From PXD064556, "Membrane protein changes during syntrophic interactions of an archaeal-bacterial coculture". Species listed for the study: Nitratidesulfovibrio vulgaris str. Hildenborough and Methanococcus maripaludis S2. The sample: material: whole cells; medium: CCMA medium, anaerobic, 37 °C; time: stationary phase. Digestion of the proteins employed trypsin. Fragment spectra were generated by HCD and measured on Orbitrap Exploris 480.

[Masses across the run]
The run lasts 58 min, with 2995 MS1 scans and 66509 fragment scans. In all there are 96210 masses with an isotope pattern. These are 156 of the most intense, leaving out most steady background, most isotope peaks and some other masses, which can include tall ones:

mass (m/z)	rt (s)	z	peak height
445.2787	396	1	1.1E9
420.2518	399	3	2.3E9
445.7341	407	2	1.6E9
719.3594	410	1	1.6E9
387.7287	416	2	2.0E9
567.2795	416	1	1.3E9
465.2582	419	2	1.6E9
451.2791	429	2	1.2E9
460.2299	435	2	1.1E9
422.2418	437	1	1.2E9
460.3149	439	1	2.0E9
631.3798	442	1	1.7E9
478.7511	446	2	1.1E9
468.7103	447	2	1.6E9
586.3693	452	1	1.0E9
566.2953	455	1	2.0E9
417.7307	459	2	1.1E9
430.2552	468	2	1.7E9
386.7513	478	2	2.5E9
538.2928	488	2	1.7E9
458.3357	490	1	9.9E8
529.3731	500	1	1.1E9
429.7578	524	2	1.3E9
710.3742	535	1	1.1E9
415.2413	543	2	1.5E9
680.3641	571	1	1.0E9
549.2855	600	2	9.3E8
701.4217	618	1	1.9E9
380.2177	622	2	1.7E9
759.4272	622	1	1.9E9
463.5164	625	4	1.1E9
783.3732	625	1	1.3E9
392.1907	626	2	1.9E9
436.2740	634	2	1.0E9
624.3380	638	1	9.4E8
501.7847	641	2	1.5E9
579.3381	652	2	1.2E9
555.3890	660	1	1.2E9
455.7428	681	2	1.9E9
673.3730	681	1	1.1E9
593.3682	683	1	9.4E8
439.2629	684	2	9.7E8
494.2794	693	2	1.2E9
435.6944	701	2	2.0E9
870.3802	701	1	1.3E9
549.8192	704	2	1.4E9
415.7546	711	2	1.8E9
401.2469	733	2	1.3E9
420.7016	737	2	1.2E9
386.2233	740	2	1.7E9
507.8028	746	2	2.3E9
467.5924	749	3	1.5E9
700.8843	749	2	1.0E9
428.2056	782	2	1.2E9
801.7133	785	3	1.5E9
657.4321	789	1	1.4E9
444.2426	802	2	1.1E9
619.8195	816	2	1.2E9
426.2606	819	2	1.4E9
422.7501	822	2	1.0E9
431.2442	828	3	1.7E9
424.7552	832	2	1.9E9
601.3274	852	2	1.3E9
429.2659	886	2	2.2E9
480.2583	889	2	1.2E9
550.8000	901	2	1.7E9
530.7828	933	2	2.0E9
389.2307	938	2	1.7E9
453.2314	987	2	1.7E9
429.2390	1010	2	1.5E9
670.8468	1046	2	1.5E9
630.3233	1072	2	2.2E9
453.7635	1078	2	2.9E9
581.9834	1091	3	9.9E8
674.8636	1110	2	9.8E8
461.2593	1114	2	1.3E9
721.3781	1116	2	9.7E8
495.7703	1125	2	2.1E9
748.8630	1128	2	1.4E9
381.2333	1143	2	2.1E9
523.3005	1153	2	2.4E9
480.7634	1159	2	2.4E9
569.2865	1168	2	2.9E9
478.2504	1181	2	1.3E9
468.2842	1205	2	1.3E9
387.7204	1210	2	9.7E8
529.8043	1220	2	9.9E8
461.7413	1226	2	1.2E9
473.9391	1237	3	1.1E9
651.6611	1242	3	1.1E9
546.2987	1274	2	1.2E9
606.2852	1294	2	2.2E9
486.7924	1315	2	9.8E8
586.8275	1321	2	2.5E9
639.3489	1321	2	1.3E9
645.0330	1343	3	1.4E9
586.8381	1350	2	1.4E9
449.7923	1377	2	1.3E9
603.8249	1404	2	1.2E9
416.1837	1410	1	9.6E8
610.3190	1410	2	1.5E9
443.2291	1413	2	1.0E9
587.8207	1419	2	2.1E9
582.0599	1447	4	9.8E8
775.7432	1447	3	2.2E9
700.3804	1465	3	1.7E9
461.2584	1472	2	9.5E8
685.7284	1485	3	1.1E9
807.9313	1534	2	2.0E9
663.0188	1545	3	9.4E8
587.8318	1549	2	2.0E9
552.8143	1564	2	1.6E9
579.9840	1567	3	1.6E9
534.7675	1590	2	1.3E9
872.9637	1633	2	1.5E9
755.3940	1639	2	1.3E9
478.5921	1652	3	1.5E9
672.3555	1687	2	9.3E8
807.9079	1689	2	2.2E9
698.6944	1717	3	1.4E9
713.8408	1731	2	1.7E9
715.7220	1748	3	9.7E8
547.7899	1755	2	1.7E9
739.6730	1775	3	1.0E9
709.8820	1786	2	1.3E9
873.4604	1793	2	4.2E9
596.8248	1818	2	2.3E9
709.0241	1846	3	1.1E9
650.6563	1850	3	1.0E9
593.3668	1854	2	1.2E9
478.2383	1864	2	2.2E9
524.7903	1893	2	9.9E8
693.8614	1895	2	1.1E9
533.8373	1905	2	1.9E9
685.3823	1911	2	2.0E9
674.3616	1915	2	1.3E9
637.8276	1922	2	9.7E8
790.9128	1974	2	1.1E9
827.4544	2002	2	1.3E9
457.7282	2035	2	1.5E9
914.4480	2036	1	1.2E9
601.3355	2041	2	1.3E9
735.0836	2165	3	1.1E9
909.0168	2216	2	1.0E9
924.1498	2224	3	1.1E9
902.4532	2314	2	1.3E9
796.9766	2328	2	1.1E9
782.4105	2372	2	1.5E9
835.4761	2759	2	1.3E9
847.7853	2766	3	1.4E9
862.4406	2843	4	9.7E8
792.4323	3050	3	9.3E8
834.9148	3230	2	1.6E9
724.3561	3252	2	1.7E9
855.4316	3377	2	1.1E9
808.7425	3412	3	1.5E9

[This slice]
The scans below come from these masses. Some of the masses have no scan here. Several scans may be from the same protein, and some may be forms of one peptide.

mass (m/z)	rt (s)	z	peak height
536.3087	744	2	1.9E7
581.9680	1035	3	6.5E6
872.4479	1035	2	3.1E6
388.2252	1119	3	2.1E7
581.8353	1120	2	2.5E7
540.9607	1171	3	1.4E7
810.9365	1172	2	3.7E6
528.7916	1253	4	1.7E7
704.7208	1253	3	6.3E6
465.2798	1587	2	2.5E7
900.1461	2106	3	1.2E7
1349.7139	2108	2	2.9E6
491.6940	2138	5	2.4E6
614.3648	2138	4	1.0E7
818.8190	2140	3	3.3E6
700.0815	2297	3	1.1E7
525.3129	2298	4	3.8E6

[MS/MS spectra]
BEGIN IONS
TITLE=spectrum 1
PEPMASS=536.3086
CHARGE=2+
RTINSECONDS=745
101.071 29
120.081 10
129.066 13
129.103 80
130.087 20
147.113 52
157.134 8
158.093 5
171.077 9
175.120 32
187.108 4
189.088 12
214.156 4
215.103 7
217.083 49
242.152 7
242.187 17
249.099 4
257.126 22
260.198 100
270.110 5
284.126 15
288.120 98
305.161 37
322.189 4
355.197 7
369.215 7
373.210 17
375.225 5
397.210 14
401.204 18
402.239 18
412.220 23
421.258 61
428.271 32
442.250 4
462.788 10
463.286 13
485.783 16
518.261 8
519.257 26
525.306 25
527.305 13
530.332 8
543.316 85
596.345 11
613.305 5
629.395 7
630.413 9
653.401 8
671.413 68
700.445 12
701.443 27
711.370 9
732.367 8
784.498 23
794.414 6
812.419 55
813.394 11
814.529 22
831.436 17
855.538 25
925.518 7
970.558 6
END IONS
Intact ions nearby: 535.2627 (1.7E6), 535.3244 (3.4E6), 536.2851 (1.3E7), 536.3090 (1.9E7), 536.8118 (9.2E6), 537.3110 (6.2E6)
Assignment: TDAIKPADLK, probability 99%
Peak identities:
147.113: y1
260.198: y2
375.225: y3
543.316: y5
671.413: y6
784.498: y7
855.538: y8
428.271: y8^2
970.558: y9
485.783: y9^2
217.083: b2
288.120: b3
401.204: b4
812.419: b8
129.103: y1-H2O
130.087: y1-NH3
242.187: y2-H2O
525.306: y5-H2O
653.401: y6-H2O
270.110: b3-H2O
794.414: b8-H2O
189.088: a2
373.210: a4
527.305: precursor-H2O^2
284.126: int. PAD
397.210: int. PADL
412.220: int. KPAD

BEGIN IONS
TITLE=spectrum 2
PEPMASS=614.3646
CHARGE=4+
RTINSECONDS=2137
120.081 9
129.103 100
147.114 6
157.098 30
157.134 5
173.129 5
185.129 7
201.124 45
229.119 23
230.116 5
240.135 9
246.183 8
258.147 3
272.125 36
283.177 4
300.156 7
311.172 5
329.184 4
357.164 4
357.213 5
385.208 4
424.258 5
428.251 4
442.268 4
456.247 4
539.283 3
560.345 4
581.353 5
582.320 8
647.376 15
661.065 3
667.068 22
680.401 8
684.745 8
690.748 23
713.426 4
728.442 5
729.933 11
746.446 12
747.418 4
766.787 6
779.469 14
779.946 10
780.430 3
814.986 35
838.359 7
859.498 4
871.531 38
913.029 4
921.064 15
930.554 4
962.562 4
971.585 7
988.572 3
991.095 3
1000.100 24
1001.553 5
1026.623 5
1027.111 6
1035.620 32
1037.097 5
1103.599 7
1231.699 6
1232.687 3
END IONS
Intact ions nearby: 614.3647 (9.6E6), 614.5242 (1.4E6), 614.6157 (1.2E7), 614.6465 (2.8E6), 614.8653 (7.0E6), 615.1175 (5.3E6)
Assignment: GVDLAGTVLAVVKKDEIVSGKEVK, probability 99%
Peak identities:
147.114: y1
246.183: y2
560.345: y5
647.376: y6
746.446: y7
988.572: y9
1103.599: y10
1231.699: y11
680.401: y12^2
729.933: y13^2
779.469: y14^2
814.986: y15^2
871.531: y16^2
581.353: y16^3
921.064: y17^2
971.585: y18^2
1000.100: y19^2
667.068: y19^3
1035.620: y20^2
690.748: y20^3
728.442: y21^3
766.787: y22^3
157.098: b2
272.125: b3
385.208: b4
456.247: b5
357.213: y3-H2O
991.095: y19-H2O^2
1027.111: y20-NH3^2
129.103: a2
428.251: a5
157.134: int. LA-CO
173.129: int. TV-CO
185.129: int. LA
201.124: int. TV
229.119: int. DL
230.116: int. AGT
240.135: int. KE-H2O
258.147: int. KE
300.156: int. DLA
329.184: int. AGTV

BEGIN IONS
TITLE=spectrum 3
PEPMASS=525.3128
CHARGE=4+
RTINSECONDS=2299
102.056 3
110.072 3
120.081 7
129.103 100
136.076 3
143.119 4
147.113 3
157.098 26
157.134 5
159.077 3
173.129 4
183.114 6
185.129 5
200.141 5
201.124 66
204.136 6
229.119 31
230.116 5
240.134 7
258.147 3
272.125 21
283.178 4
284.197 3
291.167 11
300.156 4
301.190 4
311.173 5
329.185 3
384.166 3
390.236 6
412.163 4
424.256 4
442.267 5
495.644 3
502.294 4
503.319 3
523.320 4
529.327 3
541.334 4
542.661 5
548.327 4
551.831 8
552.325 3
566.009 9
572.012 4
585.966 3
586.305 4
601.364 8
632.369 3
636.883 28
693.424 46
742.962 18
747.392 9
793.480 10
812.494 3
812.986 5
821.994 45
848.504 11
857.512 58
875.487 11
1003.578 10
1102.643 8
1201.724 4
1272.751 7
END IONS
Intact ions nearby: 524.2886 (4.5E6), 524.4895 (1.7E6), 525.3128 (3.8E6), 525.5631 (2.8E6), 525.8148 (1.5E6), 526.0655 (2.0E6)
Compared with scan 2, the neutral mass is about 356.21 Da lighter. The peaks in common include scan 2's b2, b3 and y1. Moved by the same mass: scan 2's y5 to 204.136 (y2 here), y6 to 291.167 (y3 here), y7 to 390.236 (y4 here), y9 to 632.369 (y6 here), y10 to 747.392 (y7 here).
Assignment: GVDLAGTVLAVVKKDEIVSGK, probability 99%
Peak identities:
147.113: y1
204.136: y2
291.167: y3
390.236: y4
503.319: y5
632.369: y6
747.392: y7
875.487: y8
1003.578: y9
502.294: y9^2
1102.643: y10
551.831: y10^2
1201.724: y11
601.364: y11^2
1272.751: y12
636.883: y12^2
693.424: y13^2
742.962: y14^2
495.644: y14^3
793.480: y15^2
529.327: y15^3
821.994: y16^2
548.327: y16^3
857.512: y17^2
572.012: y17^3
157.098: b2
272.125: b3
812.986: y16-H2O^2
848.504: y17-H2O^2
129.103: a2
157.134: int. LA-CO
159.077: int. GT
173.129: int. TV-CO
183.114: int. TV-H2O
185.129: int. LA
201.124: int. TV
229.119: int. DL
230.116: int. AGT
240.134: int. GTV-H2O
258.147: int. GTV
284.197: int. VLA
300.156: int. DLA
329.185: int. AGTV
102.056: Imm-E

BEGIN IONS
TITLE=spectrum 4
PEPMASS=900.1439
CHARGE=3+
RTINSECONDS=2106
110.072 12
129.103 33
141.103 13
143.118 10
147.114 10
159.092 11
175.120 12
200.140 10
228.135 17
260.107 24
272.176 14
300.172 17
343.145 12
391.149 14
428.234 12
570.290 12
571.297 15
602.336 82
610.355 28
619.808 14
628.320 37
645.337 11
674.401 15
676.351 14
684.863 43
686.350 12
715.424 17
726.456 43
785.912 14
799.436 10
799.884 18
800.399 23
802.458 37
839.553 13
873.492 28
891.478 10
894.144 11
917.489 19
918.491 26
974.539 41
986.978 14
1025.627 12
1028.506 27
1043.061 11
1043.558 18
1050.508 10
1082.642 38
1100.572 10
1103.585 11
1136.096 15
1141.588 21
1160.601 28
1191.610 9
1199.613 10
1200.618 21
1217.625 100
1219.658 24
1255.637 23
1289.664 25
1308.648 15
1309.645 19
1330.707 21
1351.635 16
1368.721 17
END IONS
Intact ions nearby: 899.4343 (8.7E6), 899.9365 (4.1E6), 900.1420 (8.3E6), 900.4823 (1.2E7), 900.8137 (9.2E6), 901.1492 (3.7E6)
Assignment: GLNDGIKESNINLIGGETASLPNMIK, probability 99%
Peak identities:
147.114: y1
602.336: y5
715.424: y6
802.458: y7
873.492: y8
974.539: y9
1103.585: y10
1160.601: y11
1217.625: y12
1330.707: y13
570.290: b6
1028.506: b10
1141.588: b11
571.297: b11^2
1255.637: b12
628.320: b12^2
1368.721: b13
684.863: b13^2
129.103: y1-H2O
1199.613: y12-H2O
619.808: b12-NH3^2
676.351: b13-NH3^2
143.118: a2
894.144: precursor-H2O^3
200.140: int. LN-CO
228.135: int. LN
343.145: int. PNM

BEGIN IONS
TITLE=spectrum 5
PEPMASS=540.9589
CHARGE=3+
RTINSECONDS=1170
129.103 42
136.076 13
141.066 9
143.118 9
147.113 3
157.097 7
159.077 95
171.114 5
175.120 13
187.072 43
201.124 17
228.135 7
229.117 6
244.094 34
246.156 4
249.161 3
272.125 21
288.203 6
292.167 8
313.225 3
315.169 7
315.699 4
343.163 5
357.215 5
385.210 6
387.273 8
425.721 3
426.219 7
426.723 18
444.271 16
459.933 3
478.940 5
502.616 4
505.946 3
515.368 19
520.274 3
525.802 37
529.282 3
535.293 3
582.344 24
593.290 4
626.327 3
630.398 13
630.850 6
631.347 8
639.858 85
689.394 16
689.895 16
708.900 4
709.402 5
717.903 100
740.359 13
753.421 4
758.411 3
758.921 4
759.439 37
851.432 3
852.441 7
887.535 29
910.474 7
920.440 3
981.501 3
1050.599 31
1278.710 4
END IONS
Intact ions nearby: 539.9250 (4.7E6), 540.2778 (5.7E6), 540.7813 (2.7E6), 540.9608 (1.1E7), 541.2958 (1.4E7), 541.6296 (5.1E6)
Assignment: DAGVDIYKEDKVIR, probability 99%
Peak identities:
175.120: y1
288.203: y2
387.273: y3
515.368: y4
630.398: y5
315.699: y5^2
759.439: y6
887.535: y7
444.271: y7^2
1050.599: y8
525.802: y8^2
582.344: y9^2
1278.710: y10
639.858: y10^2
689.394: y11^2
459.933: y11^3
717.903: y12^2
478.940: y12^3
753.421: y13^2
502.616: y13^3
187.072: b2
244.094: b3
343.163: b4
630.850: y10-H2O^2
631.347: y10-NH3^2
708.900: y12-H2O^2
159.077: a2
315.169: a4
129.103: int. GV-CO
157.097: int. GV
201.124: int. DI-CO
228.135: int. AGV
229.117: int. DI
272.125: int. GVD
292.167: int. YK
385.210: int. GVDI
520.274: int. DIYK
136.076: Imm-Y
689.895: y11^2 M+1
709.402: y12-H2O^2 M+1

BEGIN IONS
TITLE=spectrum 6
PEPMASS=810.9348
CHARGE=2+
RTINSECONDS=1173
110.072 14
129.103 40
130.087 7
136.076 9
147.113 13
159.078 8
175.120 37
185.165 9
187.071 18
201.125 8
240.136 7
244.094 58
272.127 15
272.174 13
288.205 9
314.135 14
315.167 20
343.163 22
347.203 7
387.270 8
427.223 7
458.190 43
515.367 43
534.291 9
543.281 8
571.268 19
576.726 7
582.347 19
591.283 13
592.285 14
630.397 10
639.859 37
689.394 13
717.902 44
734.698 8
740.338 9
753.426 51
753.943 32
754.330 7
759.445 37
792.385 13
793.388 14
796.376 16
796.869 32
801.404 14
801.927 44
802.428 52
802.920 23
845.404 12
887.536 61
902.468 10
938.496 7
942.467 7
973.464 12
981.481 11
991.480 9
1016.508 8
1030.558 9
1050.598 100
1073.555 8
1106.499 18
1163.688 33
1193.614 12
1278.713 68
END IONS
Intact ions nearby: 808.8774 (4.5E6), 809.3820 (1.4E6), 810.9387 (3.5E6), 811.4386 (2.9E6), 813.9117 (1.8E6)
The same neutral mass as scan 5, at another charge and at about the same time. The peaks in common include scan 5's y7, y8, y9^2, y10, y10^2, y11^2, y12^2 and y13^2.
Assignment: DAGVDIYKEDKVIR, probability 99%
Peak identities:
175.120: y1
288.205: y2
387.270: y3
515.367: y4
630.397: y5
759.445: y6
887.536: y7
1050.598: y8
1163.688: y9
582.347: y9^2
1278.713: y10
639.859: y10^2
689.394: y11^2
717.902: y12^2
753.426: y13^2
187.071: b2
244.094: b3
343.163: b4
458.190: b5
571.268: b6
991.480: b9
1106.499: b10
845.404: b8-NH3
973.464: b9-H2O
159.078: a2
315.167: a4
543.281: a6
801.927: precursor-H2O^2
802.428: precursor-NH3^2
272.127: int. GVD
534.291: int. IYKE
136.076: Imm-Y

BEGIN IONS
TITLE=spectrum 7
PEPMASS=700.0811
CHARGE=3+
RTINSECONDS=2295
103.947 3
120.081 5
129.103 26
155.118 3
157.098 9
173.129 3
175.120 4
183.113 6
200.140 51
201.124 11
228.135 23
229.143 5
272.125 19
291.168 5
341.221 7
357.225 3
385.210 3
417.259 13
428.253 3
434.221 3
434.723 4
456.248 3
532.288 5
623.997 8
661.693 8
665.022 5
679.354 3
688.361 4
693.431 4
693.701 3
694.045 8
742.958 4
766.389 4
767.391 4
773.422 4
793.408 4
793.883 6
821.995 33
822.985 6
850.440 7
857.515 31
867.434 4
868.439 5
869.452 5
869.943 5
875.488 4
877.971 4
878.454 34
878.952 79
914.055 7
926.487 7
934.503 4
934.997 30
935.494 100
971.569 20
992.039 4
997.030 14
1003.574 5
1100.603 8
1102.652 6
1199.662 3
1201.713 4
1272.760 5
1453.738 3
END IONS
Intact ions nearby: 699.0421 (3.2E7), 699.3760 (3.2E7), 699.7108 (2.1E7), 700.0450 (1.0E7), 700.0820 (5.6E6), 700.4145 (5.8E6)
Same neutral mass as scan 3, in a different charge state and at about the same time. Shared peaks include that scan's y9, y10, y11, y12, y13^2, y14^2, y16^2 and y17^2.
Assignment: GVDLAGTVLAVVKKDEIVSGK, probability 99%
Peak identities:
291.168: y3
875.488: y8
1003.574: y9
1102.652: y10
1201.713: y11
1272.760: y12
693.431: y13^2
742.958: y14^2
821.995: y16^2
857.515: y17^2
914.055: y18^2
971.569: y19^2
157.098: b2
272.125: b3
385.210: b4
456.248: b5
129.103: a2
428.253: a5
Another precursor seems to contribute: NLLGLFRGDLETSFDKGGR (3+), giving y1 175.120, b2 228.135, b3 341.221, y4 417.259, y5 532.288, y6 679.354, y7 766.389, y8 867.434

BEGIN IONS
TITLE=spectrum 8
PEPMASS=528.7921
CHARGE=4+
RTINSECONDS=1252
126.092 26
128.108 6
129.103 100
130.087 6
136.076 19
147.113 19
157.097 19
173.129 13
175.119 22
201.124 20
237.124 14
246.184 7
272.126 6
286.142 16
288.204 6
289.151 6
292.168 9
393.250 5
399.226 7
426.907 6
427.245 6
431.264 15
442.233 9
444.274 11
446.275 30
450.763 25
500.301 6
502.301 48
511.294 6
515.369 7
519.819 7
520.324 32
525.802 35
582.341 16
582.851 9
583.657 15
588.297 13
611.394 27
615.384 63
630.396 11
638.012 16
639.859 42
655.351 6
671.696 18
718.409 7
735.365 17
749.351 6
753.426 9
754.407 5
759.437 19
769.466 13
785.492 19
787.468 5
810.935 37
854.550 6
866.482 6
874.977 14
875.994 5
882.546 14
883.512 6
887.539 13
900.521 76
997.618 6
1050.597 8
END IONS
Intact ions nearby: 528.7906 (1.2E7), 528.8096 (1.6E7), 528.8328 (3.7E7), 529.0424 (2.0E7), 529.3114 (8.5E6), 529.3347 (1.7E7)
Compared with scan 6, the neutral mass is about 491.28 Da heavier. Recurring here: that scan's y4, y5, y6, y7, y8, y9^2, y10^2 and y13^2. Shifted by that mass: that scan's b3 to 735.365 (b7 here).
Assignment: VTYKDAGVDIYKEDKVIR, probability 99%
Peak identities:
175.119: y1
288.204: y2
515.369: y4
630.396: y5
759.437: y6
887.539: y7
444.274: y7^2
1050.597: y8
525.802: y8^2
582.341: y9^2
639.859: y10^2
426.907: y10^3
753.426: y13^2
810.935: y14^2
874.977: y15^2
583.657: y15^3
638.012: y16^3
671.696: y17^3
201.124: b2
735.365: b7
173.129: a2
272.126: int. GVD
136.076: Imm-Y
427.245: y10^3 M+1
Another precursor seems to contribute: RILLDSAIR (2+), giving y4 446.275, b5 611.394, y7 787.468, b8 882.546

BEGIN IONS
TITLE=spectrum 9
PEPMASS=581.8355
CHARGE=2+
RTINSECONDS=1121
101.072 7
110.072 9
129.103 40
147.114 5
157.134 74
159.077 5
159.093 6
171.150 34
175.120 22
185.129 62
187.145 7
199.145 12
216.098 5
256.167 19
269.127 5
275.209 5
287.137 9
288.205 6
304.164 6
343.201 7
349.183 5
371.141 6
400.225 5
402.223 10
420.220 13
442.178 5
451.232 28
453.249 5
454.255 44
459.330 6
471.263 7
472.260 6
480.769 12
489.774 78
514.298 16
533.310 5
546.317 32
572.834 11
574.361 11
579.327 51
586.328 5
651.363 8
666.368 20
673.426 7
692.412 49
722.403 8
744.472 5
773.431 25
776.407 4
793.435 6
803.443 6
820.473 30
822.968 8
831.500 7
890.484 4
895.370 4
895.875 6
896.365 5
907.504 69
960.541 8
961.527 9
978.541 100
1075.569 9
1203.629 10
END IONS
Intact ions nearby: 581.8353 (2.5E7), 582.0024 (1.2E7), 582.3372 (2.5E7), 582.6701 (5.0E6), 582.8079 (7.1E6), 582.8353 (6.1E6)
Assignment: ALASQIKFER, probability 99%
Peak identities:
175.120: y1
304.164: y2
451.232: y3
579.327: y4
692.412: y5
820.473: y6
907.504: y7
454.255: y7^2
978.541: y8
489.774: y8^2
546.317: y9^2
185.129: b2
256.167: b3
343.201: b4
471.263: b5
287.137: y2-NH3
803.443: y6-NH3
402.223: y6-NH3^2
890.484: y7-NH3
480.769: y8-H2O^2
453.249: b5-H2O
157.134: a2
572.834: precursor-H2O^2
159.077: int. AS
216.098: int. SQ
101.072: Imm-Q
Another precursor seems to contribute: VVTIKQDESAVDALKK (3+), giving y1 147.114, b2 199.145, y2 275.209, y4 459.330, y5 574.361, y6 673.426, y8 831.500, y9 960.541, y10 1075.569, y11 1203.629

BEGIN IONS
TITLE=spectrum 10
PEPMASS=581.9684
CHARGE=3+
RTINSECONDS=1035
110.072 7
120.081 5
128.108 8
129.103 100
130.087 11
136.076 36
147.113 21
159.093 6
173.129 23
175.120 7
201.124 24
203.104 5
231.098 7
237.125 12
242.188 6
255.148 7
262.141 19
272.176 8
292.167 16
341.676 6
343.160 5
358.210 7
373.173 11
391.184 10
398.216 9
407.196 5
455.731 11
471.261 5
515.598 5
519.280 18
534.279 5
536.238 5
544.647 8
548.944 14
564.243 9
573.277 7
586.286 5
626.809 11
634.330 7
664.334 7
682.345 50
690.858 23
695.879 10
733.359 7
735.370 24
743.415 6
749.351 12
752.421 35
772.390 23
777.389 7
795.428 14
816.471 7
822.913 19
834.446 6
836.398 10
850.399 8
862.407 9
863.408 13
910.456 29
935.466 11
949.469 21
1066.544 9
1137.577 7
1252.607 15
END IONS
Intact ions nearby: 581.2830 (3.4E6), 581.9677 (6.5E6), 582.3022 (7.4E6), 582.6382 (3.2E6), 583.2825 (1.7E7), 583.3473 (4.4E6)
Against scan 8, the neutral mass is about 368.26 Da lighter. Recurring here: scan 8's b2 and b7. Shifted by that mass: scan 8's y4 to 147.113 (y1 here), y5 to 262.141 (y2 here), y6 to 391.184 (y3 here), y7 to 519.280 (y4 here), y8 to 682.345 (y5 here).
Assignment: VTYKDAGVDIYKEDK, probability 99%
Peak identities:
147.113: y1
262.141: y2
391.184: y3
519.280: y4
682.345: y5
341.676: y5^2
795.428: y6
398.216: y6^2
910.456: y7
455.731: y7^2
1066.544: y9
1137.577: y10
1252.607: y11
626.809: y11^2
690.858: y12^2
772.390: y13^2
822.913: y14^2
548.944: y14^3
201.124: b2
735.370: b7
834.446: b8
949.469: b9
129.103: y1-H2O
130.087: y1-NH3
373.173: y3-H2O
664.334: y5-H2O
733.359: b13-NH3^2
173.129: a2
292.167: int. YK
343.160: int. DAGV
407.196: int. YKD
536.238: int. YKED
136.076: Imm-Y

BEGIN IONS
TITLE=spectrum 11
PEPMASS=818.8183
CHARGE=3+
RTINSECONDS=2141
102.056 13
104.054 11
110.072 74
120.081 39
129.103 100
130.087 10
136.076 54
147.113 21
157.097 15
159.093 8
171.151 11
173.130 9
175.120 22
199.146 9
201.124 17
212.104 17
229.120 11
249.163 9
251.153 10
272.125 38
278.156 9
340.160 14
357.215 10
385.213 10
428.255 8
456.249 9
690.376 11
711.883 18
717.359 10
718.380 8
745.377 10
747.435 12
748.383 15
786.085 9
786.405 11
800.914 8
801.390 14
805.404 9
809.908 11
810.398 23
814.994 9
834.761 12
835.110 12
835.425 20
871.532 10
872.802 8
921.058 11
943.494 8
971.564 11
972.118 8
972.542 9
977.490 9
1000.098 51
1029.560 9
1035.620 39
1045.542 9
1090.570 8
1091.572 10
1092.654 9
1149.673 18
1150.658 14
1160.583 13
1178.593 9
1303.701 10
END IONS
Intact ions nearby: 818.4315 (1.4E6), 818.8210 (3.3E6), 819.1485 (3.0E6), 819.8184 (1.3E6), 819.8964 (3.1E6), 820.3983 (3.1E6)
The same neutral mass as scan 2, at another charge and at about the same time. Recurring here: that scan's b4, b5, y1, y15^2, y16^2, y17^2, y19^2 and y20^2.
Assignment: GVDLAGTVLAVVKKDEIVSGKEVK, probability 90%
Peak identities:
147.113: y1
814.994: y15^2
871.532: y16^2
921.058: y17^2
1000.098: y19^2
1035.620: y20^2
1149.673: y22^2
157.097: b2
272.125: b3
385.213: b4
456.249: b5
130.087: y1-NH3
357.215: y3-H2O
129.103: a2
428.255: a5
102.056: Imm-E

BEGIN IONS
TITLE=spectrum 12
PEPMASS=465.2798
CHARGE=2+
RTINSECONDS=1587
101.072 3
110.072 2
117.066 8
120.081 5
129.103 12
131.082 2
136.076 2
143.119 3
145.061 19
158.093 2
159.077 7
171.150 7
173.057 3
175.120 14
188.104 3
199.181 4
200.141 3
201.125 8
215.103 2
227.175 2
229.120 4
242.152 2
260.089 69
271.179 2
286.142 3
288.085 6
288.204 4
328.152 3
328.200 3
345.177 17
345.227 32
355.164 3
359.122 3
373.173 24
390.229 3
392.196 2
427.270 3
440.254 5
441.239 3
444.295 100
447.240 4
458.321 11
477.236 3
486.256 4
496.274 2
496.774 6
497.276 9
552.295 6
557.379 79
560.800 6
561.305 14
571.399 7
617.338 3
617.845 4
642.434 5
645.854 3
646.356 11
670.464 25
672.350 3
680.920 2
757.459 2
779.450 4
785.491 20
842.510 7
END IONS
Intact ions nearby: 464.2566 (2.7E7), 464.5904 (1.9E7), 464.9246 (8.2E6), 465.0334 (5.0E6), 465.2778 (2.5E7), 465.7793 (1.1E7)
Assignment: SGDLIVGLR, probability 99%
Peak identities:
175.120: y1
288.204: y2
345.227: y3
444.295: y4
557.379: y5
670.464: y6
785.491: y7
842.510: y8
145.061: b2
260.089: b3
373.173: b4
486.256: b5
158.093: y1-NH3
271.179: y2-NH3
328.200: y3-NH3
427.270: y4-NH3
355.164: b4-H2O
117.066: a2
345.177: a4
173.057: int. GD
199.181: int. LI-CO
201.125: int. DL-CO
227.175: int. LI
229.120: int. DL
286.142: int. GDL

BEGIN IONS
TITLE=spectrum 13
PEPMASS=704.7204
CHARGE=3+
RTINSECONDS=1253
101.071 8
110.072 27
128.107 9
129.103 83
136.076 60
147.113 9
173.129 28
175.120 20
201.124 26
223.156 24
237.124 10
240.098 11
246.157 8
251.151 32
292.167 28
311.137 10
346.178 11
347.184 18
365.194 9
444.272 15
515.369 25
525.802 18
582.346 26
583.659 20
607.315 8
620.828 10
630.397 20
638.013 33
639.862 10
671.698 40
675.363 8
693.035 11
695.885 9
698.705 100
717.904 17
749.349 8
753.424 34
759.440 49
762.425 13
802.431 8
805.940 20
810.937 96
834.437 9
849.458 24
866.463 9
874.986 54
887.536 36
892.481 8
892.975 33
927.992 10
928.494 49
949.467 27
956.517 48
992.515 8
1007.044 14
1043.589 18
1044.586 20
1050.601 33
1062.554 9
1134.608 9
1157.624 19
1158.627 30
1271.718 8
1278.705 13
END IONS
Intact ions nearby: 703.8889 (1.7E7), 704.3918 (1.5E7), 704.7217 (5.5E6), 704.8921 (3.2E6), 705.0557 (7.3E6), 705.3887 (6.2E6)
Same neutral mass as scan 8, in a different charge state and at about the same time. The peaks in common include scan 8's y9^2, y10^2, y13^2, y14^2, y15^2, y15^3, y16^3 and y17^3.
Assignment: VTYKDAGVDIYKEDKVIR, probability 99%
Peak identities:
175.120: y1
515.369: y4
630.397: y5
759.440: y6
887.536: y7
444.272: y7^2
1050.601: y8
525.802: y8^2
582.346: y9^2
1278.705: y10
639.862: y10^2
717.904: y12^2
753.424: y13^2
810.937: y14^2
874.986: y15^2
583.659: y15^3
956.517: y16^2
638.013: y16^3
1007.044: y17^2
671.698: y17^3
201.124: b2
607.315: b5
834.437: b8
949.467: b9
1062.554: b10
802.431: y14-NH3^2
346.178: b3-H2O
173.129: a2
292.167: int. YK
136.076: Imm-Y

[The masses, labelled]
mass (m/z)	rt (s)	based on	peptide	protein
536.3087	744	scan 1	TDAIKPADLK	purM
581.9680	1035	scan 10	VTYKDAGVDIYKEDK	purM
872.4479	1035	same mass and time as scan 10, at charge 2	VTYKDAGVDIYKEDK	purM
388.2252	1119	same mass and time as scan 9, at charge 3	ALASQIKFER	purM
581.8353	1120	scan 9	ALASQIKFER	purM
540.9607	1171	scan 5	DAGVDIYKEDKVIR	purM
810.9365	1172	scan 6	DAGVDIYKEDKVIR	purM
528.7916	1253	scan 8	VTYKDAGVDIYKEDKVIR	purM
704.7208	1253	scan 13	VTYKDAGVDIYKEDKVIR	purM
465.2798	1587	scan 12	SGDLIVGLR	purM
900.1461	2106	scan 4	GLNDGIKESNINLIGGETASLPNMIK	purM
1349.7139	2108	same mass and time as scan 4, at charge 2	GLNDGIKESNINLIGGETASLPNMIK	purM
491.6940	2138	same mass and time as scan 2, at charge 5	GVDLAGTVLAVVKKDEIVSGKEVK	purM
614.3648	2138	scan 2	GVDLAGTVLAVVKKDEIVSGKEVK	purM
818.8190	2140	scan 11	GVDLAGTVLAVVKKDEIVSGKEVK	purM
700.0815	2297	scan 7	GVDLAGTVLAVVKKDEIVSGK	purM
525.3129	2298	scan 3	GVDLAGTVLAVVKKDEIVSGK	purM

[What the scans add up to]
- Scans 1, 2, 3, 4, 5, 6, 7, 8, 9, 10, 11, 12 and 13: 9 peptides of Phosphoribosylformylglycinamidine cyclo-ligase (purM, Q6LXU3, Methanococcus maripaludis). These scans cover residues 2-39 and 118-176 of its 349 residues.